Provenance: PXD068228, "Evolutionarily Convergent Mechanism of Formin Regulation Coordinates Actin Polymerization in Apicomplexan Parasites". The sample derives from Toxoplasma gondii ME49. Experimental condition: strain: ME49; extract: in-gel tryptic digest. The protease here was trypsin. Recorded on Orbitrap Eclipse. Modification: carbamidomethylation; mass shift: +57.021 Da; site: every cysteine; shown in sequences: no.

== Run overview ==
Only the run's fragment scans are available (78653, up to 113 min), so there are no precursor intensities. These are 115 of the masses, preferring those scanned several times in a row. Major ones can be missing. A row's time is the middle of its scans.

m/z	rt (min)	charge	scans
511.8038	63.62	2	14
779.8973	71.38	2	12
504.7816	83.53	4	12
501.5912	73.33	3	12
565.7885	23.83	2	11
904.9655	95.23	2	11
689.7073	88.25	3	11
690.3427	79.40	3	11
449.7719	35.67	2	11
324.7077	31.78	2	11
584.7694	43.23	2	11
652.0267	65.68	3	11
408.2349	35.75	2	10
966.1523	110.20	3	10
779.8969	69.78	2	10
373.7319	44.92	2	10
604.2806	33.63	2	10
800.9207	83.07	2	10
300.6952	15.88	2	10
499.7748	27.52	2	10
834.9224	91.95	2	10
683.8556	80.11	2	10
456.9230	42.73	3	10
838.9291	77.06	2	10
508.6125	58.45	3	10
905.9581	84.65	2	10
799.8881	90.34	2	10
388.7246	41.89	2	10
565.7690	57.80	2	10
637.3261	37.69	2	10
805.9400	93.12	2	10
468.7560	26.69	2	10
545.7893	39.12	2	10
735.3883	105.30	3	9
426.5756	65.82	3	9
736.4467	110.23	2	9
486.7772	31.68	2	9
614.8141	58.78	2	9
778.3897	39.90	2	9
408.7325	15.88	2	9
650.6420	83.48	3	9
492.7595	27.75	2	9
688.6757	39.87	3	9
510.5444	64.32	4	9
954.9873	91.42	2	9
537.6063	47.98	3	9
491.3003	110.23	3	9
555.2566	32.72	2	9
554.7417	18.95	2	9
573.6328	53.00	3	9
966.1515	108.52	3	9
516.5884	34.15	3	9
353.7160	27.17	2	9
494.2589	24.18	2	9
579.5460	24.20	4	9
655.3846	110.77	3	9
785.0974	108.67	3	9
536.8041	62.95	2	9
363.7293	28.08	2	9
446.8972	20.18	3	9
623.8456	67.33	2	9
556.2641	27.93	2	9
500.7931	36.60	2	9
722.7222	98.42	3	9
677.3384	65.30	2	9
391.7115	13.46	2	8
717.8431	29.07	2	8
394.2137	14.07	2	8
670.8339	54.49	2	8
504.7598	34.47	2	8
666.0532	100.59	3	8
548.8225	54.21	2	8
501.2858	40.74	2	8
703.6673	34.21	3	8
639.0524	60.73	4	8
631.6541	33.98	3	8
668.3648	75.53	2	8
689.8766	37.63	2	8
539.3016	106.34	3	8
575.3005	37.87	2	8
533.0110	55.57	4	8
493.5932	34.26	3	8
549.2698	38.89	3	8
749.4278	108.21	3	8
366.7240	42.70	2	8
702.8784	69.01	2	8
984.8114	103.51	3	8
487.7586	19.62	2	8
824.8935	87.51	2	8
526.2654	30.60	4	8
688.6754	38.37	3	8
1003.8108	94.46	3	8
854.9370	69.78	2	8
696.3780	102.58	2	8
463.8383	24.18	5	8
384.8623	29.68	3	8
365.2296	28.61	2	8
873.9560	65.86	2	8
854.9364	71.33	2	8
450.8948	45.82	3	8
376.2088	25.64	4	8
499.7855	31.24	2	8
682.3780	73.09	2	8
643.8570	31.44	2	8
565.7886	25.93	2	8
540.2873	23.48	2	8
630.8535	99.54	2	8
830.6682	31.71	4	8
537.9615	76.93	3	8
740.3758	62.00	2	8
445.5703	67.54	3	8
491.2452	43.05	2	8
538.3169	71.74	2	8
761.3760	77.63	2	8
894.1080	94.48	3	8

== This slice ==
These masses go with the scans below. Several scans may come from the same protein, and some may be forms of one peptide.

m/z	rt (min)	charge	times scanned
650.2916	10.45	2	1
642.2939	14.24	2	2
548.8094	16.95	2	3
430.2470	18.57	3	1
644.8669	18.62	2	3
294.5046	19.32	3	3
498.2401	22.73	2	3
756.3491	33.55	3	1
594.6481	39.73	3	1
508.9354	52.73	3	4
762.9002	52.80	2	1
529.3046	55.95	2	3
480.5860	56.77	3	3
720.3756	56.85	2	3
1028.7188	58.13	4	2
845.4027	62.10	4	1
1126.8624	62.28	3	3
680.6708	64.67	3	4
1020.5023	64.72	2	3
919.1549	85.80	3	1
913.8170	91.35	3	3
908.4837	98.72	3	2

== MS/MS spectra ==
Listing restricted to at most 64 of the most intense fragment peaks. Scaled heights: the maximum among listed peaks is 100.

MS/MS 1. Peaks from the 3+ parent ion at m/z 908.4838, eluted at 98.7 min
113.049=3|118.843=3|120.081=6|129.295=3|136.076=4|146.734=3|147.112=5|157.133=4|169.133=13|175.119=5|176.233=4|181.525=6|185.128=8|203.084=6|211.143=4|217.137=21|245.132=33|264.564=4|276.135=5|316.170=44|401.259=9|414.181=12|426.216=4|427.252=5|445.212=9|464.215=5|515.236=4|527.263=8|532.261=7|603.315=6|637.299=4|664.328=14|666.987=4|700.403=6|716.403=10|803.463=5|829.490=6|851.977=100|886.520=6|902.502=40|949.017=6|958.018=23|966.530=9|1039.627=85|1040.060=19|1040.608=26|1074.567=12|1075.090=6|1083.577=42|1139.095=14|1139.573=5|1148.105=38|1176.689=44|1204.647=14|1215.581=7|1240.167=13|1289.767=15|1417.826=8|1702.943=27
Best hit: IMAIESFQTPGMQIHPLLLQNVSR (firm, 99%)
Explained peaks:
113.049=3 n/a|118.843=3 n/a|120.081=6 imm(F)|129.295=3 n/a|136.076=4 n/a|146.734=3 n/a|147.112=5 n/a|157.133=4 int(AI-CO)|169.133=13 n/a|175.119=5 y1|176.233=4 n/a|181.525=6 n/a|185.128=8 int(AI)|203.084=6 int(MA)|211.143=4 int(PL)|217.137=21 a2|245.132=33 b2|264.564=4 n/a|276.135=5 int(FQ)|316.170=44 b3|401.259=9 n/a|414.181=12 int(PGMQ)|426.216=4 n/a|427.252=5 n/a|445.212=9 int(MAIE)|464.215=5 int(SFQT)|515.236=4 n/a|527.263=8 int(PGMQI)|532.261=7 n/a|603.315=6 y5|637.299=4 n/a|664.328=14 int(PGMQIH)|666.987=4 n/a|700.403=6 y12-H2O^2|716.403=10 y6|803.463=5 n/a|829.490=6 y7|851.977=100 y15^2|886.520=6 n/a|902.502=40 y16^2|949.017=6 n/a|958.018=23 y17-NH3^2|966.530=9 y17^2|1039.627=85 y9|1040.060=19 y18^2|1040.608=26 n/a|1074.567=12 y19-H2O^2|1075.090=6 n/a|1083.577=42 y19^2|1139.095=14 y20-H2O^2|1139.573=5 y20-NH3^2|1148.105=38 y20^2|1176.689=44 y10|1204.647=14 y21^2|1215.581=7 n/a|1240.167=13 y22^2|1289.767=15 y11|1417.826=8 y12|1702.943=27 y15

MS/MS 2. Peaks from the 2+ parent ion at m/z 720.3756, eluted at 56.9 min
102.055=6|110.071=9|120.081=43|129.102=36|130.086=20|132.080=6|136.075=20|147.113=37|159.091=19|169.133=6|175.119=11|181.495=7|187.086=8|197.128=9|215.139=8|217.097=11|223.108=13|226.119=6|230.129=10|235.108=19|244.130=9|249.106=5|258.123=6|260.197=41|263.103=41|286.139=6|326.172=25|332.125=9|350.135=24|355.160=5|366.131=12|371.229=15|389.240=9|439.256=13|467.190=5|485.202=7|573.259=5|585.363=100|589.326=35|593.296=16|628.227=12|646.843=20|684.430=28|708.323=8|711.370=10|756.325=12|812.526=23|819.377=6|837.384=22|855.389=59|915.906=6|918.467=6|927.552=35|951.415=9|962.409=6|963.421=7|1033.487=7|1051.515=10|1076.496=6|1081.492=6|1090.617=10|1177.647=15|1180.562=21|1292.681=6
Best hit: FDSYDKVPVELK (firm, 99%)
Explained peaks:
102.055=6 imm(E)|110.071=9 n/a|120.081=43 imm(F)|129.102=36 y1-H2O|130.086=20 y1-NH3|132.080=6 n/a|136.075=20 imm(Y)|147.113=37 y1|159.091=19 n/a|169.133=6 int(VP-CO)|175.119=11 n/a|181.495=7 n/a|187.086=8 n/a|197.128=9 int(VP)|215.139=8 n/a|217.097=11 n/a|223.108=13 n/a|226.119=6 n/a|230.129=10 n/a|235.108=19 a2|244.130=9 int(DK)|249.106=5 n/a|258.123=6 n/a|260.197=41 y2|263.103=41 b2|286.139=6 n/a|326.172=25 int(PVE)|332.125=9 b3-H2O|350.135=24 b3|355.160=5 n/a|366.131=12 int(DSY)|371.229=15 y3-H2O|389.240=9 y3|439.256=13 int(PVEL)|467.190=5 n/a|485.202=7 n/a|573.259=5 n/a|585.363=100 y5|589.326=35 y10^2|593.296=16 n/a|628.227=12 b5|646.843=20 y11^2|684.430=28 y6|708.323=8 n/a|711.370=10 precursor-H2O^2|756.325=12 b6|812.526=23 y7|819.377=6 n/a|837.384=22 b7-H2O|855.389=59 b7|915.906=6 n/a|918.467=6 n/a|927.552=35 y8|951.415=9 n/a|962.409=6 n/a|963.421=7 n/a|1033.487=7 n/a|1051.515=10 b9|1076.496=6 n/a|1081.492=6 n/a|1090.617=10 y9|1177.647=15 y10|1180.562=21 b10|1292.681=6 y11

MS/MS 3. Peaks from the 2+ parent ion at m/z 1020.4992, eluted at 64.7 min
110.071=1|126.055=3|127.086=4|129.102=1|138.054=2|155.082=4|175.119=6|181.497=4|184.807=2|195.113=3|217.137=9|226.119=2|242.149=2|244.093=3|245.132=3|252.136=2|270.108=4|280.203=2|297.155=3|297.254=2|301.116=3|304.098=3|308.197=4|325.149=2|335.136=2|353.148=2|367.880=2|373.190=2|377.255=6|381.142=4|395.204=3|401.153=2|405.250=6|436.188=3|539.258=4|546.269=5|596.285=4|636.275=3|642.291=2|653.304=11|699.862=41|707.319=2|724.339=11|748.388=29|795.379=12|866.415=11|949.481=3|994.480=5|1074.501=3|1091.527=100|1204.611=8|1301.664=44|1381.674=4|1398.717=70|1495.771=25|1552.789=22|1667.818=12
Best hit: MLQDGPPPLPQAAAGGGSGYR (firm, 99%)
Explained peaks:
110.071=1 n/a|126.055=3 n/a|127.086=4 int(GP-CO)|129.102=1 n/a|138.054=2 n/a|155.082=4 int(GP)|175.119=6 y1|181.497=4 n/a|184.807=2 n/a|195.113=3 int(PP)|217.137=9 a2|226.119=2 int(PQ)|242.149=2 int(LQ)|244.093=3 int(QD)|245.132=3 b2|252.136=2 int(GPP)|270.108=4 int(DGP)|280.203=2 n/a|297.155=3 int(PQA)|297.254=2 n/a|301.116=3 int(QDG)|304.098=3 n/a|308.197=4 int(PPL)|325.149=2 n/a|335.136=2 n/a|353.148=2 n/a|367.880=2 n/a|373.190=2 b3|377.255=6 n/a|381.142=4 n/a|395.204=3 y3|401.153=2 n/a|405.250=6 int(PPPL)|436.188=3 n/a|539.258=4 y5|546.269=5 y12^2|596.285=4 y6|636.275=3 y7-NH3|642.291=2 b6|653.304=11 y7|699.862=41 y15^2|707.319=2 y8-NH3|724.339=11 y8|748.388=29 y16^2|795.379=12 y9|866.415=11 y10|949.481=3 b9|994.480=5 y11|1074.501=3 y12-NH3|1091.527=100 y12|1204.611=8 y13|1301.664=44 y14|1381.674=4 n/a|1398.717=70 y15|1495.771=25 y16|1552.789=22 y17|1667.818=12 y18

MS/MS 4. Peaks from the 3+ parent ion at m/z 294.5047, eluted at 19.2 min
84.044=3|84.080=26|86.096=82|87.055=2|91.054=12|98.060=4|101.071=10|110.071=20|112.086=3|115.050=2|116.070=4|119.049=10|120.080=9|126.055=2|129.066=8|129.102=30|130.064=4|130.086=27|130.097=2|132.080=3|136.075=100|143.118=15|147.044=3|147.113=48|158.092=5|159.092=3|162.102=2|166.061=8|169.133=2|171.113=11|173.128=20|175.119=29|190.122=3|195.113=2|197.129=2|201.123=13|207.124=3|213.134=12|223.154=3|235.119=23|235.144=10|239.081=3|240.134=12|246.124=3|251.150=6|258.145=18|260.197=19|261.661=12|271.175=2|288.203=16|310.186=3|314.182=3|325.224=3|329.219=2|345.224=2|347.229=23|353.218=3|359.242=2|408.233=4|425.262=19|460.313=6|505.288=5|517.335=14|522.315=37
Best hit: YVPPHLR (firm, 99%)
Explained peaks:
84.044=3 n/a|84.080=26 n/a|86.096=82 imm(L/I)|87.055=2 n/a|91.054=12 n/a|98.060=4 n/a|101.071=10 n/a|110.071=20 imm(H)|112.086=3 imm(R-NH3)|115.050=2 n/a|116.070=4 n/a|119.049=10 n/a|120.080=9 n/a|126.055=2 n/a|129.066=8 n/a|129.102=30 n/a|130.064=4 n/a|130.086=27 n/a|130.097=2 n/a|132.080=3 n/a|136.075=100 imm(Y)|143.118=15 n/a|147.044=3 n/a|147.113=48 n/a|158.092=5 y1-NH3|159.092=3 n/a|162.102=2 n/a|166.061=8 n/a|169.133=2 int(VP-CO)|171.113=11 n/a|173.128=20 n/a|175.119=29 y1|190.122=3 n/a|195.113=2 int(PP)|197.129=2 int(VP)|201.123=13 n/a|207.124=3 int(PH-CO)|213.134=12 y3^2|223.154=3 int(HL-CO)|235.119=23 int(PH)|235.144=10 a2|239.081=3 n/a|240.134=12 n/a|246.124=3 n/a|251.150=6 int(HL)|258.145=18 n/a|260.197=19 n/a|261.661=12 y4^2|271.175=2 y2-NH3|288.203=16 y2|310.186=3 y5^2|314.182=3 n/a|325.224=3 n/a|329.219=2 n/a|345.224=2 n/a|347.229=23 n/a|353.218=3 n/a|359.242=2 n/a|408.233=4 y3-NH3|425.262=19 y3|460.313=6 n/a|505.288=5 y4-NH3|517.335=14 n/a|522.315=37 y4

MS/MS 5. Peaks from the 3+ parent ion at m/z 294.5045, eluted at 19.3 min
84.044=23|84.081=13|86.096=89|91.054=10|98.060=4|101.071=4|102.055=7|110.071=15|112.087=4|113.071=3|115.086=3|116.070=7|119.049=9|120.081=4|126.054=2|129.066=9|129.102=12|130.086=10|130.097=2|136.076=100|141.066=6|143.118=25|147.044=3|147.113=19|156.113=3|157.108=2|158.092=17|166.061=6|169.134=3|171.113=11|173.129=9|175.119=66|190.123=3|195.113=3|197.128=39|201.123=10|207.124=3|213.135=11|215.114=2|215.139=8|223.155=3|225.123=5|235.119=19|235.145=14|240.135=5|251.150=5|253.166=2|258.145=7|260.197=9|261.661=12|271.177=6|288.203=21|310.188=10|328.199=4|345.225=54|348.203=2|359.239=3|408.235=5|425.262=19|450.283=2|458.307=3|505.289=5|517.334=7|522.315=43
Same precursor as scan 4 and at about the same time. Shared peaks include scan 4's y1, y2, y3, y3^2, y4, y4^2 and y5^2.
Best hit: YVPPHLR (firm, 99%)
Explained peaks:
84.044=23 n/a|84.081=13 n/a|86.096=89 imm(L/I)|91.054=10 n/a|98.060=4 n/a|101.071=4 n/a|102.055=7 n/a|110.071=15 imm(H)|112.087=4 imm(R-NH3)|113.071=3 n/a|115.086=3 n/a|116.070=7 n/a|119.049=9 n/a|120.081=4 n/a|126.054=2 n/a|129.066=9 n/a|129.102=12 n/a|130.086=10 n/a|130.097=2 n/a|136.076=100 imm(Y)|141.066=6 n/a|143.118=25 n/a|147.044=3 n/a|147.113=19 n/a|156.113=3 n/a|157.108=2 y1-H2O|158.092=17 y1-NH3|166.061=6 n/a|169.134=3 int(VP-CO)|171.113=11 n/a|173.129=9 n/a|175.119=66 y1|190.123=3 n/a|195.113=3 int(PP)|197.128=39 int(VP)|201.123=10 n/a|207.124=3 int(PH-CO)|213.135=11 y3^2|215.114=2 n/a|215.139=8 n/a|223.155=3 int(HL-CO)|225.123=5 n/a|235.119=19 int(PH)|235.145=14 a2|240.135=5 n/a|251.150=5 int(HL)|253.166=2 n/a|258.145=7 n/a|260.197=9 n/a|261.661=12 y4^2|271.177=6 y2-NH3|288.203=21 y2|310.188=10 y5^2|328.199=4 n/a|345.225=54 n/a|348.203=2 int(PHL)|359.239=3 n/a|408.235=5 y3-NH3|425.262=19 y3|450.283=2 n/a|458.307=3 n/a|505.289=5 y4-NH3|517.334=7 n/a|522.315=43 y4

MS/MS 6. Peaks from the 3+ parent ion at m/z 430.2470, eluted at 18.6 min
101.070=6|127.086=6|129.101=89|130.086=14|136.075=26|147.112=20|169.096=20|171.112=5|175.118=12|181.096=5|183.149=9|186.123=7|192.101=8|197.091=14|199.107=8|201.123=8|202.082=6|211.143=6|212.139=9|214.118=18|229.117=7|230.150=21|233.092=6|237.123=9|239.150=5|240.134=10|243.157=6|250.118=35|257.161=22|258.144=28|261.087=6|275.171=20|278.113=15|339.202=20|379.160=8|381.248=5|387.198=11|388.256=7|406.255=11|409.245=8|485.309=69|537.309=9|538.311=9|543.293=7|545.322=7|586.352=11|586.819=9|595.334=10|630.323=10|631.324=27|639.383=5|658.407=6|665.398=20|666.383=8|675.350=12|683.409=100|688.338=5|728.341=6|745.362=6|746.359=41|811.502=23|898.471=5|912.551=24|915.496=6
Best hit: VNYTKPTPIQK (firm, 99%)
Explained peaks:
101.070=6 imm(Q)|127.086=6 n/a|129.101=89 y1-H2O|130.086=14 y1-NH3|136.075=26 imm(Y)|147.112=20 y1|169.096=20 n/a|171.112=5 int(PT-CO)|175.118=12 n/a|181.096=5 int(PT-H2O)|183.149=9 int(PI-CO)|186.123=7 a2|192.101=8 n/a|197.091=14 b2-NH3|199.107=8 int(PT)|201.123=8 n/a|202.082=6 n/a|211.143=6 int(PI)|212.139=9 int(TK-H2O)|214.118=18 b2|229.117=7 n/a|230.150=21 int(TK)|233.092=6 n/a|237.123=9 n/a|239.150=5 n/a|240.134=10 n/a|243.157=6 y4^2|250.118=35 int(NY-CO)|257.161=22 y2-H2O|258.144=28 y2-NH3|261.087=6 n/a|275.171=20 y2|278.113=15 int(NY)|339.202=20 int(PIQ)|379.160=8 int(NYT)|381.248=5 n/a|387.198=11 n/a|388.256=7 y3|406.255=11 y7^2|409.245=8 int(PTPI)|485.309=69 y4|537.309=9 n/a|538.311=9 y9^2|543.293=7 n/a|545.322=7 n/a|586.352=11 y5|586.819=9 y10-NH3^2|595.334=10 y10^2|630.323=10 n/a|631.324=27 n/a|639.383=5 n/a|658.407=6 n/a|665.398=20 y6-H2O|666.383=8 y6-NH3|675.350=12 n/a|683.409=100 y6|688.338=5 n/a|728.341=6 n/a|745.362=6 n/a|746.359=41 n/a|811.502=23 y7|898.471=5 n/a|912.551=24 y8|915.496=6 n/a

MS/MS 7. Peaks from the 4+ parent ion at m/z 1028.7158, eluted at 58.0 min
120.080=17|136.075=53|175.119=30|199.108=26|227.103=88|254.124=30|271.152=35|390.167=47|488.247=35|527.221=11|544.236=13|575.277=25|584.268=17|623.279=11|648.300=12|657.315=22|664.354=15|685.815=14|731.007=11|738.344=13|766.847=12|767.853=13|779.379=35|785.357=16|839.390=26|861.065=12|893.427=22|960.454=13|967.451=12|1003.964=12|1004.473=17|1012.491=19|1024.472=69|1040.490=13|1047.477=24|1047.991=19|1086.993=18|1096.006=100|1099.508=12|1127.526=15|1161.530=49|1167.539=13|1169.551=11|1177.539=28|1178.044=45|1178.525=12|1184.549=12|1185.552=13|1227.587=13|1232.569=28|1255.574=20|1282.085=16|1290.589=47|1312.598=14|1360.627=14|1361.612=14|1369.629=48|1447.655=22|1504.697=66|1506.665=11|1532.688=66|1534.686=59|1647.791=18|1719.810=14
Best hit: NRPPAQDNFSGAGGYPEYPSSSNALSSQAHGQTYSPTDR (firm, 99%)
Explained peaks:
120.080=17 imm(F)|136.075=53 imm(Y)|175.119=30 y1|199.108=26 int(PT)|227.103=88 int(PE)|254.124=30 b2-NH3|271.152=35 b2|390.167=47 int(YPE)|488.247=35 y4|527.221=11 n/a|544.236=13 int(PSSSNA)|575.277=25 y5|584.268=17 b11-NH3^2|623.279=11 int(PPAQDN)|648.300=12 b13-NH3^2|657.315=22 n/a|664.354=15 b6|685.815=14 n/a|731.007=11 y21^3|738.344=13 y6|766.847=12 b15^2|767.853=13 y14^2|779.379=35 b7|785.357=16 y22^3|839.390=26 y7|861.065=12 n/a|893.427=22 b8|960.454=13 y18^2|967.451=12 y8|1003.964=12 y19^2|1004.473=17 y19^2 iso1|1012.491=19 a9|1024.472=69 y9|1040.490=13 b9|1047.477=24 y20^2|1047.991=19 n/a|1086.993=18 y21-H2O^2|1096.006=100 y21^2|1099.508=12 n/a|1127.526=15 b10|1161.530=49 y10|1167.539=13 n/a|1169.551=11 n/a|1177.539=28 y22^2|1178.044=45 y22^2 iso1|1178.525=12 n/a|1184.549=12 b11|1185.552=13 b11 iso1|1227.587=13 a12|1232.569=28 y11|1255.574=20 b12|1282.085=16 y24-NH3^2|1290.589=47 y24^2|1312.598=14 b13|1360.627=14 y12|1361.612=14 n/a|1369.629=48 b14|1447.655=22 y13|1504.697=66 a15|1506.665=11 n/a|1532.688=66 b15|1534.686=59 y14|1647.791=18 y15|1719.810=14 n/a

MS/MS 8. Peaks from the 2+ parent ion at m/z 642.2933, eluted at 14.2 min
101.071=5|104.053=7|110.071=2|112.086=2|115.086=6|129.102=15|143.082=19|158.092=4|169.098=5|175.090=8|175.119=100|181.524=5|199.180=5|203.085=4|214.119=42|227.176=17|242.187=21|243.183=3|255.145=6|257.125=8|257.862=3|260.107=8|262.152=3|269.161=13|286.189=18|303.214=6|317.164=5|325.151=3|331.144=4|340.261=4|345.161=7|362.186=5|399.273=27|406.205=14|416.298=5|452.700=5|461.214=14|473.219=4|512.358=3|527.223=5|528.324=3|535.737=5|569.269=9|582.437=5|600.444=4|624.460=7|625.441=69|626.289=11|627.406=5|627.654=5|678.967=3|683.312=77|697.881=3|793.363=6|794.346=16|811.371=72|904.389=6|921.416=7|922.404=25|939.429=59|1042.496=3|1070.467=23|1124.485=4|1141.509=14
Best hit: AAAMQQGGYGSSR (firm, 99%)
Explained peaks:
101.071=5 imm(Q)|104.053=7 imm(M)|110.071=2 n/a|112.086=2 imm(R-NH3)|115.086=6 a2|129.102=15 n/a|143.082=19 b2|158.092=4 y1-NH3|169.098=5 n/a|175.090=8 int(AM-CO)|175.119=100 y1|181.524=5 n/a|199.180=5 n/a|203.085=4 int(AM)|214.119=42 b3|227.176=17 n/a|242.187=21 n/a|243.183=3 n/a|255.145=6 n/a|257.125=8 int(QQ)|257.862=3 n/a|260.107=8 int(MQ)|262.152=3 y2|269.161=13 n/a|286.189=18 n/a|303.214=6 n/a|317.164=5 a4|325.151=3 n/a|331.144=4 int(AMQ)|340.261=4 n/a|345.161=7 b4|362.186=5 n/a|399.273=27 n/a|406.205=14 y4|416.298=5 n/a|452.700=5 n/a|461.214=14 y9-H2O^2|473.219=4 b5|512.358=3 n/a|527.223=5 y10-NH3^2|528.324=3 n/a|535.737=5 y10^2|569.269=9 y5|582.437=5 n/a|600.444=4 n/a|624.460=7 n/a|625.441=69 n/a|626.289=11 y6|627.406=5 n/a|627.654=5 n/a|678.967=3 n/a|683.312=77 y7|697.881=3 n/a|793.363=6 y8-H2O|794.346=16 y8-NH3|811.371=72 y8|904.389=6 n/a|921.416=7 y9-H2O|922.404=25 y9-NH3|939.429=59 y9|1042.496=3 n/a|1070.467=23 y10|1124.485=4 y11-NH3|1141.509=14 y11

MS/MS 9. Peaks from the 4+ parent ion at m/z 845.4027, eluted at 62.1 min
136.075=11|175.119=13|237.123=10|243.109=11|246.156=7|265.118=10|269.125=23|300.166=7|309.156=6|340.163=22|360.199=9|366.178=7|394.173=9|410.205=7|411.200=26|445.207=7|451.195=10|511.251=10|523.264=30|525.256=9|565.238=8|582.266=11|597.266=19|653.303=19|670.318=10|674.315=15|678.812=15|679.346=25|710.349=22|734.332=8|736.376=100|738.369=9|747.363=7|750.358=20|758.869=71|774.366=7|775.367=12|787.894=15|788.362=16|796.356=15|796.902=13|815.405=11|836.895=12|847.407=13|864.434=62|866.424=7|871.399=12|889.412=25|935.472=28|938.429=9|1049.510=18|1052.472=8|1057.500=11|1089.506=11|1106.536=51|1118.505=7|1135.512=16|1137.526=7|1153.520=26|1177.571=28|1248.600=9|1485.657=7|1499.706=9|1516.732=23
Best hit: YTPPNTTYNTPAGGQGEIPGNAAGNAQGGVYNAR (firm, 99%)
Explained peaks:
136.075=11 imm(Y)|175.119=13 y1|237.123=10 a2|243.109=11 int(GGQ)|246.156=7 y2|265.118=10 b2|269.125=23 int(PGN)|300.166=7 n/a|309.156=6 int(PPN)|340.163=22 int(PGNA)|360.199=9 y3|366.178=7 n/a|394.173=9 n/a|410.205=7 int(TPPN)|411.200=26 int(PAGGQ)|445.207=7 n/a|451.195=10 n/a|511.251=10 int(PPNTT)|523.264=30 y4|525.256=9 y10^2|565.238=8 n/a|582.266=11 n/a|597.266=19 n/a|653.303=19 n/a|670.318=10 n/a|674.315=15 b6|678.812=15 n/a|679.346=25 y6|710.349=22 y15^2|734.332=8 n/a|736.376=100 y7|738.369=9 n/a|747.363=7 n/a|750.358=20 y16-NH3^2|758.869=71 y16^2|774.366=7 n/a|775.367=12 b7|787.894=15 n/a|788.362=16 n/a|796.356=15 n/a|796.902=13 n/a|815.405=11 y17^2|836.895=12 n/a|847.407=13 y8-NH3|864.434=62 y8|866.424=7 n/a|871.399=12 n/a|889.412=25 n/a|935.472=28 y9|938.429=9 b8|1049.510=18 y10|1052.472=8 b9|1057.500=11 n/a|1089.506=11 y11-NH3|1106.536=51 y11|1118.505=7 n/a|1135.512=16 b10-H2O|1137.526=7 n/a|1153.520=26 b10|1177.571=28 y12|1248.600=9 y13|1485.657=7 n/a|1499.706=9 y16-NH3|1516.732=23 y16

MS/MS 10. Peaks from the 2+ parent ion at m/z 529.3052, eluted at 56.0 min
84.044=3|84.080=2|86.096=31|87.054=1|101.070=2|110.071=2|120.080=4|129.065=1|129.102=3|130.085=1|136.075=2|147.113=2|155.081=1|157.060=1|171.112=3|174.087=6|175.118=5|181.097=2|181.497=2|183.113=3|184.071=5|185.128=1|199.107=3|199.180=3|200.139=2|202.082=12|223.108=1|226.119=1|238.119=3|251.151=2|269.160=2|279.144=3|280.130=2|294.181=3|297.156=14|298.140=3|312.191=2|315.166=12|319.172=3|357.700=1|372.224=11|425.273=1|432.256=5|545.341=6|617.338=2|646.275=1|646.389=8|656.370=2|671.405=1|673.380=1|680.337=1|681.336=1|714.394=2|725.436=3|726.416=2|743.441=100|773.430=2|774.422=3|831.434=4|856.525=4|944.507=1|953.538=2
Best hit: NSIPTILSGR (firm, 99%)
Explained peaks:
84.044=3 n/a|84.080=2 n/a|86.096=31 imm(L/I)|87.054=1 a1|101.070=2 n/a|110.071=2 n/a|120.080=4 n/a|129.065=1 n/a|129.102=3 n/a|130.085=1 n/a|136.075=2 n/a|147.113=2 n/a|155.081=1 n/a|157.060=1 n/a|171.112=3 int(PT-CO)|174.087=6 a2|175.118=5 y1|181.097=2 int(PT-H2O)|181.497=2 n/a|183.113=3 n/a|184.071=5 b2-H2O|185.128=1 n/a|199.107=3 int(PT)|199.180=3 n/a|200.139=2 n/a|202.082=12 b2|223.108=1 n/a|226.119=1 n/a|238.119=3 n/a|251.151=2 n/a|269.160=2 n/a|279.144=3 n/a|280.130=2 n/a|294.181=3 int(IPT-H2O)|297.156=14 b3-H2O|298.140=3 b3-NH3|312.191=2 int(IPT)|315.166=12 b3|319.172=3 y3|357.700=1 n/a|372.224=11 y7^2|425.273=1 int(IPTI)|432.256=5 y4|545.341=6 y5|617.338=2 n/a|646.275=1 n/a|646.389=8 y6|656.370=2 n/a|671.405=1 n/a|673.380=1 n/a|680.337=1 n/a|681.336=1 n/a|714.394=2 n/a|725.436=3 y7-H2O|726.416=2 y7-NH3|743.441=100 y7|773.430=2 n/a|774.422=3 n/a|831.434=4 n/a|856.525=4 y8|944.507=1 n/a|953.538=2 n/a

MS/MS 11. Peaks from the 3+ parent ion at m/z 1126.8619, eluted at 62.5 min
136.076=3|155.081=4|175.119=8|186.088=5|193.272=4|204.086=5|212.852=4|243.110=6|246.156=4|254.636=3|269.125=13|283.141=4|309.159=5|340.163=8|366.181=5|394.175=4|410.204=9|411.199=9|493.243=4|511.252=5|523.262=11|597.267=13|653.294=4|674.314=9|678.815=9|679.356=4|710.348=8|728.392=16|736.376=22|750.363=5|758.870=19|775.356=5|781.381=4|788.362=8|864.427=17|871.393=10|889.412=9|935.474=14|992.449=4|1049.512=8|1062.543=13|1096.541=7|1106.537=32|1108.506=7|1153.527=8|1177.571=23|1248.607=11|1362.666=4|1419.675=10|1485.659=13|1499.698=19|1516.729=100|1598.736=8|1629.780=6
Same neutral mass as scan 9, at another charge and at about the same time. The peaks in common include scan 9's y9, y10, y11, y12, y13, y15^2, y16 and y16^2.
Best hit: YTPPNTTYNTPAGGQGEIPGNAAGNAQGGVYNAR (firm, 98%)
Explained peaks:
136.076=3 imm(Y)|155.081=4 int(PG)|175.119=8 y1|186.088=5 int(GQ)|193.272=4 n/a|204.086=5 n/a|212.852=4 n/a|243.110=6 int(GGQ)|246.156=4 y2|254.636=3 n/a|269.125=13 int(PGN)|283.141=4 int(PAGG)|309.159=5 int(PPN)|340.163=8 int(PGNA)|366.181=5 n/a|394.175=4 n/a|410.204=9 int(TPPN)|411.199=9 int(PAGGQ)|493.243=4 n/a|511.252=5 int(PPNTT)|523.262=11 y4|597.267=13 n/a|653.294=4 n/a|674.314=9 b6|678.815=9 n/a|679.356=4 y6|710.348=8 y15^2|728.392=16 n/a|736.376=22 y7|750.363=5 y16-NH3^2|758.870=19 y16^2|775.356=5 b7|781.381=4 n/a|788.362=8 n/a|864.427=17 y8|871.393=10 n/a|889.412=9 n/a|935.474=14 y9|992.449=4 n/a|1049.512=8 y10|1062.543=13 n/a|1096.541=7 n/a|1106.537=32 y11|1108.506=7 n/a|1153.527=8 b10|1177.571=23 y12|1248.607=11 y13|1362.666=4 y14|1419.675=10 y15|1485.659=13 n/a|1499.698=19 y16-NH3|1516.729=100 y16|1598.736=8 n/a|1629.780=6 n/a

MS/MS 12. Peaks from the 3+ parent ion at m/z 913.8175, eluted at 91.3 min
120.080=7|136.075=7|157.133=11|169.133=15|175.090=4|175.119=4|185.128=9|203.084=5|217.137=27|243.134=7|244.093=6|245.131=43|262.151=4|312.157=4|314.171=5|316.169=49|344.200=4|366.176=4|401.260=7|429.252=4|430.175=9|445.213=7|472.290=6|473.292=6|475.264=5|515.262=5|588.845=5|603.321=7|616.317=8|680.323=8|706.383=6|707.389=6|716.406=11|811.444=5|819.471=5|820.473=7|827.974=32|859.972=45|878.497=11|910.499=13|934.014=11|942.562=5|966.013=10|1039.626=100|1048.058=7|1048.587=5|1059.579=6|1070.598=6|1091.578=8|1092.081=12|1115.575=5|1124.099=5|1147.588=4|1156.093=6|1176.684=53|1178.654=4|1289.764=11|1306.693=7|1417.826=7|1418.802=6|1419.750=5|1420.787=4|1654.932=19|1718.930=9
Relative to scan 1, the neutral mass is about 16.00 Da heavier. The peaks in common include that scan's b3, y1, y5, y6, y9, y10, y11 and y12. Moved by the same mass, divided by the ion's charge: that scan's y15 to 1718.930, y15^2 to 859.972, y16^2 to 910.499, y18^2 to 1048.058, y19^2 to 1091.578.
Best hit: IMAIESFQTPGM[Oxidation]QIHPLLLQNVSR (firm, 99%)
Explained peaks:
120.080=7 imm(F)|136.075=7 n/a|157.133=11 int(AI-CO)|169.133=15 n/a|175.090=4 int(MA-CO)|175.119=4 y1|185.128=9 int(AI)|203.084=5 int(MA)|217.137=27 a2|243.134=7 int(IE)|244.093=6 n/a|245.131=43 b2|262.151=4 y2|312.157=4 n/a|314.171=5 int(AIE)|316.169=49 b3|344.200=4 n/a|366.176=4 n/a|401.260=7 a4|429.252=4 b4|430.175=9 int(PGM[Oxidation]Q)|445.213=7 int(MAIE)|472.290=6 n/a|473.292=6 n/a|475.264=5 y4|515.262=5 n/a|588.845=5 y10^2|603.321=7 y5|616.317=8 n/a|680.323=8 int(PGM[Oxidation]QIH)|706.383=6 n/a|707.389=6 n/a|716.406=11 y6|811.444=5 y14^2|819.471=5 n/a|820.473=7 n/a|827.974=32 y15-CH4SO^2|859.972=45 y15^2|878.497=11 y16-CH4SO^2|910.499=13 y16^2|934.014=11 n/a|942.562=5 n/a|966.013=10 y17-NH3^2|1039.626=100 y9|1048.058=7 y18^2|1048.587=5 n/a|1059.579=6 y19-CH4SO^2|1070.598=6 n/a|1091.578=8 y19^2|1092.081=12 y19^2 iso1|1115.575=5 n/a|1124.099=5 y20-CH4SO^2|1147.588=4 y20-NH3^2|1156.093=6 y20^2|1176.684=53 y10|1178.654=4 n/a|1289.764=11 y11|1306.693=7 n/a|1417.826=7 y12|1418.802=6 n/a|1419.750=5 n/a|1420.787=4 n/a|1654.932=19 y15-CH4SO|1718.930=9 y15

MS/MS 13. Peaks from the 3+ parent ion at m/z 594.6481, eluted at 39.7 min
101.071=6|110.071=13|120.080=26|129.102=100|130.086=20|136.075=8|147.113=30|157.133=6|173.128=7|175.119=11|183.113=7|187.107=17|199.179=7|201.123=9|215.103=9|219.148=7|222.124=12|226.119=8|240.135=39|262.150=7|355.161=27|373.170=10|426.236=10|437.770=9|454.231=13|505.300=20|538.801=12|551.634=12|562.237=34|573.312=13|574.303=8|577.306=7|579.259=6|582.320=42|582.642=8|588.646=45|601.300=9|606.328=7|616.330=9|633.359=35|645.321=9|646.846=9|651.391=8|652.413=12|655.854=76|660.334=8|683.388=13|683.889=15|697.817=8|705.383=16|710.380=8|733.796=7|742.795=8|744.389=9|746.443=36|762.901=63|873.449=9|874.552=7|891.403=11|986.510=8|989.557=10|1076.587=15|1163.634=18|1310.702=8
Best hit: EKDVFSSDKLQSTGIK (firm, 99%)
Explained peaks:
101.071=6 imm(Q)|110.071=13 n/a|120.080=26 imm(F)|129.102=100 y1-H2O|130.086=20 y1-NH3|136.075=8 n/a|147.113=30 y1|157.133=6 n/a|173.128=7 n/a|175.119=11 n/a|183.113=7 n/a|187.107=17 int(DV-CO)|199.179=7 n/a|201.123=9 y4-NH3^2|215.103=9 int(DV)|219.148=7 n/a|222.124=12 n/a|226.119=8 n/a|240.135=39 b2-H2O|262.150=7 n/a|355.161=27 b3-H2O|373.170=10 b3|426.236=10 n/a|437.770=9 y8^2|454.231=13 b4-H2O|505.300=20 y5|538.801=12 y10^2|551.634=12 y15^3|562.237=34 n/a|573.312=13 y11-H2O^2|574.303=8 n/a|577.306=7 n/a|579.259=6 n/a|582.320=42 y11^2|582.642=8 n/a|588.646=45 precursor-H2O^3|601.300=9 b5-H2O|606.328=7 n/a|616.330=9 y6-NH3|633.359=35 y6|645.321=9 n/a|646.846=9 y12-H2O^2|651.391=8 n/a|652.413=12 n/a|655.854=76 y12^2|660.334=8 n/a|683.388=13 n/a|683.889=15 n/a|697.817=8 n/a|705.383=16 y13^2|710.380=8 n/a|733.796=7 n/a|742.795=8 n/a|744.389=9 n/a|746.443=36 y7|762.901=63 y14^2|873.449=9 n/a|874.552=7 y8|891.403=11 n/a|986.510=8 n/a|989.557=10 y9|1076.587=15 y10|1163.634=18 y11|1310.702=8 y12

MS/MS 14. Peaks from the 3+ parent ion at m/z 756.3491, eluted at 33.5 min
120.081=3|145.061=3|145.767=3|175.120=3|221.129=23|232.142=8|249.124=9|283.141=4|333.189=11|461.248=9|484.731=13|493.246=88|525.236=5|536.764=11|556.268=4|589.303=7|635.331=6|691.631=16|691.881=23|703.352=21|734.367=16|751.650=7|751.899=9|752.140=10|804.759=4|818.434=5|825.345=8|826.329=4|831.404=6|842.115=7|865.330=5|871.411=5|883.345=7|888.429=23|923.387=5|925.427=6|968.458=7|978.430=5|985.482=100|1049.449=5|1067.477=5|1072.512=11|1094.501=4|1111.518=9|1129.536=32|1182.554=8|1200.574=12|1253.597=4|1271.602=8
Best hit: TFNSSSSN[Deamidated]GLAAGSPGQNQQTGR (good, 85%) / TFN[Deamidated]SSSSNGLAAGSPGQNQQTGR (speculative, 15%)
Explained peaks (top candidate):
120.081=3 imm(F)|145.061=3 int(GS)|145.767=3 n/a|175.120=3 y1|221.129=23 a2|232.142=8 y2|249.124=9 b2|283.141=4 int(PGQ)|333.189=11 y3|461.248=9 y4|484.731=13 y9-NH3^2|493.246=88 y9^2|525.236=5 n/a|536.764=11 y10^2|556.268=4 y11-H2O^2|589.303=7 y5|635.331=6 n/a|691.631=16 n/a|691.881=23 n/a|703.352=21 y6|734.367=16 n/a|751.650=7 n/a|751.899=9 n/a|752.140=10 n/a|804.759=4 n/a|818.434=5 n/a|825.345=8 n/a|826.329=4 b8|831.404=6 y7|842.115=7 n/a|865.330=5 b9-H2O|871.411=5 y8-NH3|883.345=7 b9|888.429=23 y8|923.387=5 n/a|925.427=6 n/a|968.458=7 y9-NH3|978.430=5 b10-H2O|985.482=100 y9|1049.449=5 b11-H2O|1067.477=5 b11|1072.512=11 y10|1094.501=4 n/a|1111.518=9 y11-H2O|1129.536=32 y11|1182.554=8 y12-H2O|1200.574=12 y12|1253.597=4 y13-H2O|1271.602=8 y13

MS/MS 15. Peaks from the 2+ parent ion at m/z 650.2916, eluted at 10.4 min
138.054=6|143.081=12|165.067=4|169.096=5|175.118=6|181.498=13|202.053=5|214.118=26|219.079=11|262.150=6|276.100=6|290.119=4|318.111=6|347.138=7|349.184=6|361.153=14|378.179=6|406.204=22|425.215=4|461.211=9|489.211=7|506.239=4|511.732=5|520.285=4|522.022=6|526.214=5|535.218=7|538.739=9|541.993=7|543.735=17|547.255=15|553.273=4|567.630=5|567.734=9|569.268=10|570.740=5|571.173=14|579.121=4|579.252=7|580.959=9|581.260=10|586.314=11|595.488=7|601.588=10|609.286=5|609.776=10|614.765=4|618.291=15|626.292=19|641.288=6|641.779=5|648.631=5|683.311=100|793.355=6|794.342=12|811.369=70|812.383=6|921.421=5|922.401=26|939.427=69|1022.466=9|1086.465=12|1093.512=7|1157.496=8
Relative to scan 8, the neutral mass is about 16.00 Da heavier. Recurring here: that scan's y1, y2, y4, y5, y6, y7, y8 and y9. Moved by the same mass, divided by the ion's charge: scan 8's b4 to 361.153, b5 to 489.211, y10 to 1086.465, y10^2 to 543.735, y11 to 1157.496.
Best hit: AAAM[Oxidation]QQGGYGSSR (firm, 99%)
Explained peaks:
138.054=6 n/a|143.081=12 b2|165.067=4 n/a|169.096=5 n/a|175.118=6 y1|181.498=13 n/a|202.053=5 n/a|214.118=26 b3|219.079=11 int(AM[Oxidation])|262.150=6 y2|276.100=6 int(M[Oxidation]Q)|290.119=4 int(AAM[Oxidation])|318.111=6 n/a|347.138=7 int(AM[Oxidation]Q)|349.184=6 y3|361.153=14 b4|378.179=6 n/a|406.204=22 y4|425.215=4 b5-CH4SO|461.211=9 y9-H2O^2|489.211=7 b5|506.239=4 n/a|511.732=5 y10-CH4SO^2|520.285=4 n/a|522.022=6 n/a|526.214=5 n/a|535.218=7 y10-NH3^2|538.739=9 n/a|541.993=7 n/a|543.735=17 y10^2|547.255=15 y11-CH4SO^2|553.273=4 b6-CH4SO|567.630=5 n/a|567.734=9 n/a|569.268=10 y5|570.740=5 y11-NH3^2|571.173=14 n/a|579.121=4 n/a|579.252=7 y11^2|580.959=9 n/a|581.260=10 n/a|586.314=11 n/a|595.488=7 n/a|601.588=10 n/a|609.286=5 n/a|609.776=10 n/a|614.765=4 y12^2|618.291=15 precursor-CH4SO^2|626.292=19 y6|641.288=6 precursor-H2O^2|641.779=5 precursor-NH3^2|648.631=5 n/a|683.311=100 y7|793.355=6 y8-H2O|794.342=12 y8-NH3|811.369=70 y8|812.383=6 n/a|921.421=5 y9-H2O|922.401=26 y9-NH3|939.427=69 y9|1022.466=9 y10-CH4SO|1086.465=12 y10|1093.512=7 n/a|1157.496=8 y11

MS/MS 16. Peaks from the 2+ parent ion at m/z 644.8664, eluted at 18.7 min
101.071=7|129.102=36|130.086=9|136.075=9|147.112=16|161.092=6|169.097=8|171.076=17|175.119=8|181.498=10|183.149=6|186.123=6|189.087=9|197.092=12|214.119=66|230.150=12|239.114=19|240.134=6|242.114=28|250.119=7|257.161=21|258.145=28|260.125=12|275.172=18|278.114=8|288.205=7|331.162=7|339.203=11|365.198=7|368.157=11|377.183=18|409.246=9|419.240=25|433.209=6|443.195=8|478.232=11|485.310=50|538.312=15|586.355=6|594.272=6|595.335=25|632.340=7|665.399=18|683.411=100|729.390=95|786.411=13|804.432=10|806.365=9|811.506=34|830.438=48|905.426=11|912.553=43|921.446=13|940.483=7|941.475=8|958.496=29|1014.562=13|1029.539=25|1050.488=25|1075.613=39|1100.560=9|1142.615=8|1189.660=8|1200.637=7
Same neutral mass as scan 6, at another charge and at about the same time. Shared peaks include scan 6's y2, y4, y5, y6, y7, y8, y9^2 and y10^2.
Best hit: VNYTKPTPIQK (firm, 99%)
Explained peaks:
101.071=7 imm(Q)|129.102=36 y1-H2O|130.086=9 y1-NH3|136.075=9 imm(Y)|147.112=16 y1|161.092=6 n/a|169.097=8 n/a|171.076=17 n/a|175.119=8 n/a|181.498=10 n/a|183.149=6 n/a|186.123=6 a2|189.087=9 n/a|197.092=12 b2-NH3|214.119=66 b2|230.150=12 int(TK)|239.114=19 n/a|240.134=6 n/a|242.114=28 n/a|250.119=7 int(NY-CO)|257.161=21 y2-H2O|258.145=28 y2-NH3|260.125=12 n/a|275.172=18 y2|278.114=8 int(NY)|288.205=7 n/a|331.162=7 n/a|339.203=11 int(PIQ)|365.198=7 n/a|368.157=11 n/a|377.183=18 b3|409.246=9 int(PTPI)|419.240=25 n/a|433.209=6 n/a|443.195=8 n/a|478.232=11 b4|485.310=50 y4|538.312=15 y9^2|586.355=6 y5|594.272=6 n/a|595.335=25 y10^2|632.340=7 n/a|665.399=18 y6-H2O|683.411=100 y6|729.390=95 n/a|786.411=13 b7-H2O|804.432=10 b7|806.365=9 n/a|811.506=34 y7|830.438=48 n/a|905.426=11 n/a|912.553=43 y8|921.446=13 n/a|940.483=7 n/a|941.475=8 n/a|958.496=29 n/a|1014.562=13 b9|1029.539=25 n/a|1050.488=25 n/a|1075.613=39 y9|1100.560=9 n/a|1142.615=8 b10|1189.660=8 y10|1200.637=7 n/a
Probable co-eluting peptide: TSAAQTPSQELR [z=2] - y1 175.119, b2 189.087, b3 260.125, y2 288.205, b4 331.162, y5 632.340, y6 729.390, y7 830.438, y8 958.496, y9 1029.539

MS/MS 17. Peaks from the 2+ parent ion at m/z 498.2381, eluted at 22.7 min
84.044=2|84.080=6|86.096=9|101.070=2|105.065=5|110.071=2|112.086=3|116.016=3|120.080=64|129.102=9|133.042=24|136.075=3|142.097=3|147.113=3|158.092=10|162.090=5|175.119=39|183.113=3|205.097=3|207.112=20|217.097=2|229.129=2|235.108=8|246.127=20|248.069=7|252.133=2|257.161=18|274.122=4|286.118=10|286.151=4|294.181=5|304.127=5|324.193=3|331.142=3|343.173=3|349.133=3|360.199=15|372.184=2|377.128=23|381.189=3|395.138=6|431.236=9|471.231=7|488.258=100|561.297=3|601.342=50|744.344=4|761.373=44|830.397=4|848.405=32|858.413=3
Best hit: FSCLGAGGAR (firm, 99%)
Explained peaks:
84.044=2 n/a|84.080=6 n/a|86.096=9 imm(L/I)|101.070=2 n/a|105.065=5 n/a|110.071=2 n/a|112.086=3 imm(R-NH3)|116.016=3 n/a|120.080=64 imm(F)|129.102=9 n/a|133.042=24 imm(C(cam))|136.075=3 n/a|142.097=3 n/a|147.113=3 n/a|158.092=10 y1-NH3|162.090=5 n/a|175.119=39 y1|183.113=3 n/a|205.097=3 n/a|207.112=20 a2|217.097=2 b2-H2O|229.129=2 y2-NH3|235.108=8 b2|246.127=20 int(CL-CO)|248.069=7 int(SC)|252.133=2 n/a|257.161=18 n/a|274.122=4 int(CL)|286.118=10 n/a|286.151=4 y3-NH3|294.181=5 n/a|304.127=5 n/a|324.193=3 n/a|331.142=3 int(CLG)|343.173=3 y4-NH3|349.133=3 n/a|360.199=15 y4|372.184=2 n/a|377.128=23 b3-H2O|381.189=3 y8^2|395.138=6 b3|431.236=9 y5|471.231=7 y6-NH3|488.258=100 y6|561.297=3 n/a|601.342=50 y7|744.344=4 y8-NH3|761.373=44 y8|830.397=4 y9-H2O|848.405=32 y9|858.413=3 n/a

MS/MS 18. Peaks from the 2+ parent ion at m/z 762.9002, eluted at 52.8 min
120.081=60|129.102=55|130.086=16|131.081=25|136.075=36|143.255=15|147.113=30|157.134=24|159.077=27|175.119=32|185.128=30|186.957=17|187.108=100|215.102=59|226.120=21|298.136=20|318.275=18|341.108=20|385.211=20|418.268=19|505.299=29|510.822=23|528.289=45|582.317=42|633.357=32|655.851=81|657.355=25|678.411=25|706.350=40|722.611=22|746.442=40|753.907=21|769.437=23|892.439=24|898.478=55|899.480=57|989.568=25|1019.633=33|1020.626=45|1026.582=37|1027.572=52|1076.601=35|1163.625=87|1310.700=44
Compared with scan 13, the neutral mass is about 257.14 Da lighter. The peaks in common include that scan's y6, y7, y9, y10, y11, y11^2, y12 and y12^2.
Best hit: DVFSSDKLQSTGIK (firm, 99%)
Explained peaks:
120.081=60 imm(F)|129.102=55 y1-H2O|130.086=16 y1-NH3|131.081=25 int(TG-CO)|136.075=36 n/a|143.255=15 n/a|147.113=30 y1|157.134=24 n/a|159.077=27 int(TG)|175.119=32 n/a|185.128=30 n/a|186.957=17 n/a|187.108=100 a2|215.102=59 b2|226.120=21 n/a|298.136=20 n/a|318.275=18 n/a|341.108=20 n/a|385.211=20 n/a|418.268=19 y4|505.299=29 y5|510.822=23 n/a|528.289=45 n/a|582.317=42 y11^2|633.357=32 y6|655.851=81 y12^2|657.355=25 n/a|678.411=25 n/a|706.350=40 n/a|722.611=22 n/a|746.442=40 y7|753.907=21 n/a|769.437=23 n/a|892.439=24 b8|898.478=55 n/a|899.480=57 n/a|989.568=25 y9|1019.633=33 n/a|1020.626=45 n/a|1026.582=37 n/a|1027.572=52 n/a|1076.601=35 y10|1163.625=87 y11|1310.700=44 y12

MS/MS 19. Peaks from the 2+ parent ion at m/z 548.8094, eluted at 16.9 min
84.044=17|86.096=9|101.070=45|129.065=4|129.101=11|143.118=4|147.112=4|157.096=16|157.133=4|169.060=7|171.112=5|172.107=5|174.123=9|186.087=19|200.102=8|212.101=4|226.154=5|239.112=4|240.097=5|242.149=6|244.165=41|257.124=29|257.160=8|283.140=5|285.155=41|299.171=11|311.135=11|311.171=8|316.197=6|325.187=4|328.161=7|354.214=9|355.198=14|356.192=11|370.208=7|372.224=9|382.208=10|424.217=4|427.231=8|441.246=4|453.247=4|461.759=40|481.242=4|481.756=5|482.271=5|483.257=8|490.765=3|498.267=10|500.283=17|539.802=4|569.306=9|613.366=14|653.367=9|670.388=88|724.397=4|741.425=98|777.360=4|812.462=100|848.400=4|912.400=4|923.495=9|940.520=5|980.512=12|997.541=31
Best hit: VGQAAGLQQPK (firm, 99%)
Explained peaks:
84.044=17 imm(Q-NH3)|86.096=9 imm(L/I)|101.070=45 imm(Q)|129.065=4 int(AG)|129.101=11 a2|143.118=4 int(GL-CO)|147.112=4 y1|157.096=16 b2|157.133=4 n/a|169.060=7 n/a|171.112=5 int(GL)|172.107=5 int(QA-CO)|174.123=9 n/a|186.087=19 int(GQ)|200.102=8 int(QA)|212.101=4 n/a|226.154=5 y2-H2O|239.112=4 n/a|240.097=5 n/a|242.149=6 int(LQ)|244.165=41 y2|257.124=29 int(QQ)|257.160=8 a3|283.140=5 n/a|285.155=41 b3|299.171=11 int(GLQ)|311.135=11 n/a|311.171=8 n/a|316.197=6 n/a|325.187=4 n/a|328.161=7 int(GQAA)|354.214=9 y3-H2O|355.198=14 y3-NH3|356.192=11 b4|370.208=7 int(LQQ)|372.224=9 y3|382.208=10 n/a|424.217=4 n/a|427.231=8 b5|441.246=4 n/a|453.247=4 n/a|461.759=40 n/a|481.242=4 n/a|481.756=5 n/a|482.271=5 y4-H2O|483.257=8 y4-NH3|490.765=3 y10-NH3^2|498.267=10 n/a|500.283=17 y4|539.802=4 precursor-H2O^2|569.306=9 n/a|613.366=14 y5|653.367=9 y6-NH3|670.388=88 y6|724.397=4 y7-NH3|741.425=98 y7|777.360=4 n/a|812.462=100 y8|848.400=4 n/a|912.400=4 n/a|923.495=9 y9-NH3|940.520=5 y9|980.512=12 y10-NH3|997.541=31 y10

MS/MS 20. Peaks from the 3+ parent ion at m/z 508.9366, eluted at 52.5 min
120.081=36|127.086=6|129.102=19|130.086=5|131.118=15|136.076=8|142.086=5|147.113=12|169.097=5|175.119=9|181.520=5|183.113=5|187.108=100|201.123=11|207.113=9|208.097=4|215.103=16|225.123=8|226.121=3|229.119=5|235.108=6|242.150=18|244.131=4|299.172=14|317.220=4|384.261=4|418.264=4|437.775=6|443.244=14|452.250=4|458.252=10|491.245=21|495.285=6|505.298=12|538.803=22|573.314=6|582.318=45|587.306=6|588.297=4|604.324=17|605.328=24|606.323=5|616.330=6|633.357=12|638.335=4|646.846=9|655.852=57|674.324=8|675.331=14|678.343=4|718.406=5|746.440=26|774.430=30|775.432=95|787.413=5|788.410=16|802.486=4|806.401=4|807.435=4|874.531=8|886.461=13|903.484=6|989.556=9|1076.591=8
The same neutral mass as scan 18, in a different charge state and at about the same time. Shared peaks include that scan's y4, y5, y6, y7, y9, y10, y11^2 and y12^2.
Best hit: DVFSSDKLQSTGIK (firm, 99%)
Explained peaks:
120.081=36 imm(F)|127.086=6 n/a|129.102=19 y1-H2O|130.086=5 y1-NH3|131.118=15 n/a|136.076=8 n/a|142.086=5 n/a|147.113=12 y1|169.097=5 n/a|175.119=9 n/a|181.520=5 n/a|183.113=5 n/a|187.108=100 a2|201.123=11 y4-NH3^2|207.113=9 int(FS-CO)|208.097=4 n/a|215.103=16 b2|225.123=8 n/a|226.121=3 n/a|229.119=5 n/a|235.108=6 int(FS)|242.150=18 int(LQ)|244.131=4 int(DK)|299.172=14 n/a|317.220=4 y3|384.261=4 n/a|418.264=4 y4|437.775=6 y8^2|443.244=14 n/a|452.250=4 n/a|458.252=10 n/a|491.245=21 n/a|495.285=6 y9^2|505.298=12 y5|538.803=22 y10^2|573.314=6 y11-H2O^2|582.318=45 y11^2|587.306=6 n/a|588.297=4 n/a|604.324=17 n/a|605.328=24 n/a|606.323=5 n/a|616.330=6 y6-NH3|633.357=12 y6|638.335=4 n/a|646.846=9 y12-H2O^2|655.852=57 y12^2|674.324=8 n/a|675.331=14 n/a|678.343=4 n/a|718.406=5 n/a|746.440=26 y7|774.430=30 n/a|775.432=95 n/a|787.413=5 n/a|788.410=16 n/a|802.486=4 n/a|806.401=4 n/a|807.435=4 n/a|874.531=8 y8|886.461=13 n/a|903.484=6 n/a|989.556=9 y9|1076.591=8 y10

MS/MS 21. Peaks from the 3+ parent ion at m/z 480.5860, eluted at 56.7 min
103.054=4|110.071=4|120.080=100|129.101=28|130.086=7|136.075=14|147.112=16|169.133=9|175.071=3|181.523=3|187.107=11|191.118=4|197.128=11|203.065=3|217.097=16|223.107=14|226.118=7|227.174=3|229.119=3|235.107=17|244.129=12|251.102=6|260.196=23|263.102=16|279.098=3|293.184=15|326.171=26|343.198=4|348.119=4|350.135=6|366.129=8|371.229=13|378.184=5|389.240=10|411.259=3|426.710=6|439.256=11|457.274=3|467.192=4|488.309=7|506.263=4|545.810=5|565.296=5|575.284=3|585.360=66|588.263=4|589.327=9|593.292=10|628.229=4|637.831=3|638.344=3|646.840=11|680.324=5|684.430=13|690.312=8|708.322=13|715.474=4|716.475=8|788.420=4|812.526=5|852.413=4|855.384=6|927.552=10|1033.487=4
Same neutral mass as scan 2, at another charge and at about the same time. Recurring here: scan 2's y2, y3, y5, y6, y7, y8, y10^2 and y11^2.
Best hit: FDSYDKVPVELK (firm, 99%)
Explained peaks:
103.054=4 n/a|110.071=4 n/a|120.080=100 imm(F)|129.101=28 y1-H2O|130.086=7 y1-NH3|136.075=14 imm(Y)|147.112=16 y1|169.133=9 int(VP-CO)|175.071=3 int(DS-CO)|181.523=3 n/a|187.107=11 n/a|191.118=4 n/a|197.128=11 int(VP)|203.065=3 int(DS)|217.097=16 n/a|223.107=14 int(SY-CO)|226.118=7 n/a|227.174=3 n/a|229.119=3 int(VE)|235.107=17 a2|244.129=12 int(DK)|251.102=6 int(SY)|260.196=23 y2|263.102=16 b2|279.098=3 int(YD)|293.184=15 y5^2|326.171=26 int(PVE)|343.198=4 int(DKV)|348.119=4 int(DSY-H2O)|350.135=6 b3|366.129=8 int(DSY)|371.229=13 y3-H2O|378.184=5 n/a|389.240=10 y3|411.259=3 n/a|426.710=6 n/a|439.256=11 int(PVEL)|457.274=3 n/a|467.192=4 n/a|488.309=7 y4|506.263=4 int(YDKV)|545.810=5 y9^2|565.296=5 n/a|575.284=3 n/a|585.360=66 y5|588.263=4 n/a|589.327=9 y10^2|593.292=10 n/a|628.229=4 b5|637.831=3 y11-H2O^2|638.344=3 n/a|646.840=11 y11^2|680.324=5 n/a|684.430=13 y6|690.312=8 n/a|708.322=13 n/a|715.474=4 n/a|716.475=8 n/a|788.420=4 n/a|812.526=5 y7|852.413=4 n/a|855.384=6 b7|927.552=10 y8|1033.487=4 n/a

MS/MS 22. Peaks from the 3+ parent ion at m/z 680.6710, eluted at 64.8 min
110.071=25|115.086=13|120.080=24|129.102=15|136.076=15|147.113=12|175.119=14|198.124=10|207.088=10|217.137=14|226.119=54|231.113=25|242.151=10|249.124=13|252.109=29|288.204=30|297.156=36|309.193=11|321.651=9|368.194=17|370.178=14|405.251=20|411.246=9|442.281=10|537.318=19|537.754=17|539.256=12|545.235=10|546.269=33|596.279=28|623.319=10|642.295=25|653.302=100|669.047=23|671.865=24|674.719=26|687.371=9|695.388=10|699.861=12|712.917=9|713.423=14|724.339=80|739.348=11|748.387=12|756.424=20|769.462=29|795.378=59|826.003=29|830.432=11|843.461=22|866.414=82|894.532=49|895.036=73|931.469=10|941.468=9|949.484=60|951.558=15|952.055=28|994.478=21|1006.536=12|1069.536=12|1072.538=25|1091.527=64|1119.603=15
Same neutral mass as scan 3, at another charge and at about the same time. Recurring here: that scan's y8, y9, y10, y11, y12, y12^2, y15^2 and y16^2.
Best hit: MLQDGPPPLPQAAAGGGSGYR (firm, 99%)
Explained peaks:
110.071=25 n/a|115.086=13 n/a|120.080=24 n/a|129.102=15 n/a|136.076=15 imm(Y)|147.113=12 n/a|175.119=14 y1|198.124=10 int(PQ-CO)|207.088=10 n/a|217.137=14 a2|226.119=54 int(PQ)|231.113=25 n/a|242.151=10 int(LQ)|249.124=13 n/a|252.109=29 n/a|288.204=30 n/a|297.156=36 int(PQA)|309.193=11 n/a|321.651=9 n/a|368.194=17 int(PQAA)|370.178=14 n/a|405.251=20 int(PPPL)|411.246=9 n/a|442.281=10 n/a|537.318=19 n/a|537.754=17 y12-NH3^2|539.256=12 y5|545.235=10 b5|546.269=33 y12^2|596.279=28 y6|623.319=10 n/a|642.295=25 b6|653.302=100 y7|669.047=23 n/a|671.865=24 n/a|674.719=26 n/a|687.371=9 n/a|695.388=10 n/a|699.861=12 y15^2|712.917=9 n/a|713.423=14 n/a|724.339=80 y8|739.348=11 b7|748.387=12 y16^2|756.424=20 n/a|769.462=29 n/a|795.378=59 y9|826.003=29 n/a|830.432=11 n/a|843.461=22 n/a|866.414=82 y10|894.532=49 n/a|895.036=73 n/a|931.469=10 b9-H2O|941.468=9 n/a|949.484=60 b9|951.558=15 n/a|952.055=28 n/a|994.478=21 y11|1006.536=12 n/a|1069.536=12 n/a|1072.538=25 n/a|1091.527=64 y12|1119.603=15 n/a

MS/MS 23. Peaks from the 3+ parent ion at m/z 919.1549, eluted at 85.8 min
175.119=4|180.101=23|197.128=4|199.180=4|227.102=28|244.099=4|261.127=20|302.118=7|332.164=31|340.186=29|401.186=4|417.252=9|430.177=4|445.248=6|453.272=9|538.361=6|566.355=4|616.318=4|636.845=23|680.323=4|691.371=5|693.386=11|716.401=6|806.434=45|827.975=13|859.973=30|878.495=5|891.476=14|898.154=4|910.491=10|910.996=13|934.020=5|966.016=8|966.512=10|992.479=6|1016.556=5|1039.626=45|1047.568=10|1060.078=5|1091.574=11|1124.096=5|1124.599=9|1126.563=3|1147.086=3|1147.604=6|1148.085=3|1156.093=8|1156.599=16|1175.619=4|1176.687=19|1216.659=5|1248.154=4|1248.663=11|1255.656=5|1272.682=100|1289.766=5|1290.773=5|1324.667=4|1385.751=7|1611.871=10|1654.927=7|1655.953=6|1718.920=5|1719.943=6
Against scan 12, the neutral mass is about 16.01 Da heavier. Recurring here: that scan's y9, y10, y11, y15, y15^2, y16^2, y19^2 and y20^2.
Best hit: IM[Oxidation]AIESFQTPGM[Oxidation]QIHPLLLQNVSR (good, 90%)
Explained peaks:
175.119=4 y1|180.101=23 n/a|197.128=4 b2-CH4SO|199.180=4 n/a|227.102=28 n/a|244.099=4 n/a|261.127=20 b2|302.118=7 int(PGM[Oxidation])|332.164=31 b3|340.186=29 n/a|401.186=4 n/a|417.252=9 a4|430.177=4 int(PGM[Oxidation]Q)|445.248=6 b4|453.272=9 n/a|538.361=6 n/a|566.355=4 n/a|616.318=4 n/a|636.845=23 n/a|680.323=4 n/a|691.371=5 n/a|693.386=11 n/a|716.401=6 y6|806.434=45 n/a|827.975=13 y15-CH4SO^2|859.973=30 y15^2|878.495=5 y16-CH4SO^2|891.476=14 n/a|898.154=4 n/a|910.491=10 y16^2|910.996=13 y16^2 iso1|934.020=5 n/a|966.016=8 y17-NH3^2|966.512=10 y17-NH3^2 iso1|992.479=6 n/a|1016.556=5 n/a|1039.626=45 y9|1047.568=10 n/a|1060.078=5 n/a|1091.574=11 y19^2|1124.096=5 y20-CH4SO^2|1124.599=9 y20-CH4SO^2 iso1|1126.563=3 n/a|1147.086=3 y20-H2O^2|1147.604=6 n/a|1148.085=3 n/a|1156.093=8 y20^2|1156.599=16 y20^2 iso1|1175.619=4 n/a|1176.687=19 y10|1216.659=5 n/a|1248.154=4 y22^2|1248.663=11 y22^2 iso1|1255.656=5 n/a|1272.682=100 n/a|1289.766=5 y11|1290.773=5 y11 iso1|1324.667=4 n/a|1385.751=7 n/a|1611.871=10 n/a|1654.927=7 y15-CH4SO|1655.953=6 n/a|1718.920=5 y15|1719.943=6 n/a

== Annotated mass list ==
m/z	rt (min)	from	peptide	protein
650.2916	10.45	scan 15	AAAM[Oxidation]QQGGYGSSR	DDX3X
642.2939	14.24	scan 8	AAAMQQGGYGSSR	DDX3X
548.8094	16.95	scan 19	VGQAAGLQQPK	DDX3X
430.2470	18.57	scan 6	VNYTKPTPIQK	DDX3X
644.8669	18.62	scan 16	VNYTKPTPIQK	DDX3X
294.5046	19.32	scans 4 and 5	YVPPHLR	DDX3X
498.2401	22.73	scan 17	FSCLGAGGAR	DDX3X
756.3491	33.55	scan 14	TFNSSSSN[Deamidated]GLAAGSPGQNQQTGR (site uncertain)	DDX3X
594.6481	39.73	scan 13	EKDVFSSDKLQSTGIK	DDX3X
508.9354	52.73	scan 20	DVFSSDKLQSTGIK	DDX3X
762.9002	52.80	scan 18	DVFSSDKLQSTGIK	DDX3X
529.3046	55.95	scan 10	NSIPTILSGR	DDX3X
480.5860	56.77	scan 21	FDSYDKVPVELK	DDX3X
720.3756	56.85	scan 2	FDSYDKVPVELK	DDX3X
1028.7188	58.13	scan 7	NRPPAQDNFSGAGGYPEYPSSSNALSSQAHGQTYSPTDR	DDX3X
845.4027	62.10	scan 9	YTPPNTTYNTPAGGQGEIPGNAAGNAQGGVYNAR	DDX3X
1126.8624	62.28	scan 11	YTPPNTTYNTPAGGQGEIPGNAAGNAQGGVYNAR	DDX3X
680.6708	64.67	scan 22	MLQDGPPPLPQAAAGGGSGYR	DDX3X
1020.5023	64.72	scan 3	MLQDGPPPLPQAAAGGGSGYR	DDX3X
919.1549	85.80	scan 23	IM[Oxidation]AIESFQTPGM[Oxidation]QIHPLLLQNVSR	DDX3X
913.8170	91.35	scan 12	IMAIESFQTPGM[Oxidation]QIHPLLLQNVSR	DDX3X
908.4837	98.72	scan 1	IMAIESFQTPGMQIHPLLLQNVSR	DDX3X

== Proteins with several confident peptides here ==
- Scans 1, 2, 3, 4, 5, 6, 7, 8, 9, 10, 11, 12, 13, 14, 15, 16, 17, 18, 19, 20, 21, 22 and 23: 14 peptides of RNA helicase (DDX3X, A0A125YSI7). These scans cover residues 19-29, 31-99, 110-166, 190-217, 224-268 and 292-312 of its 734 residues.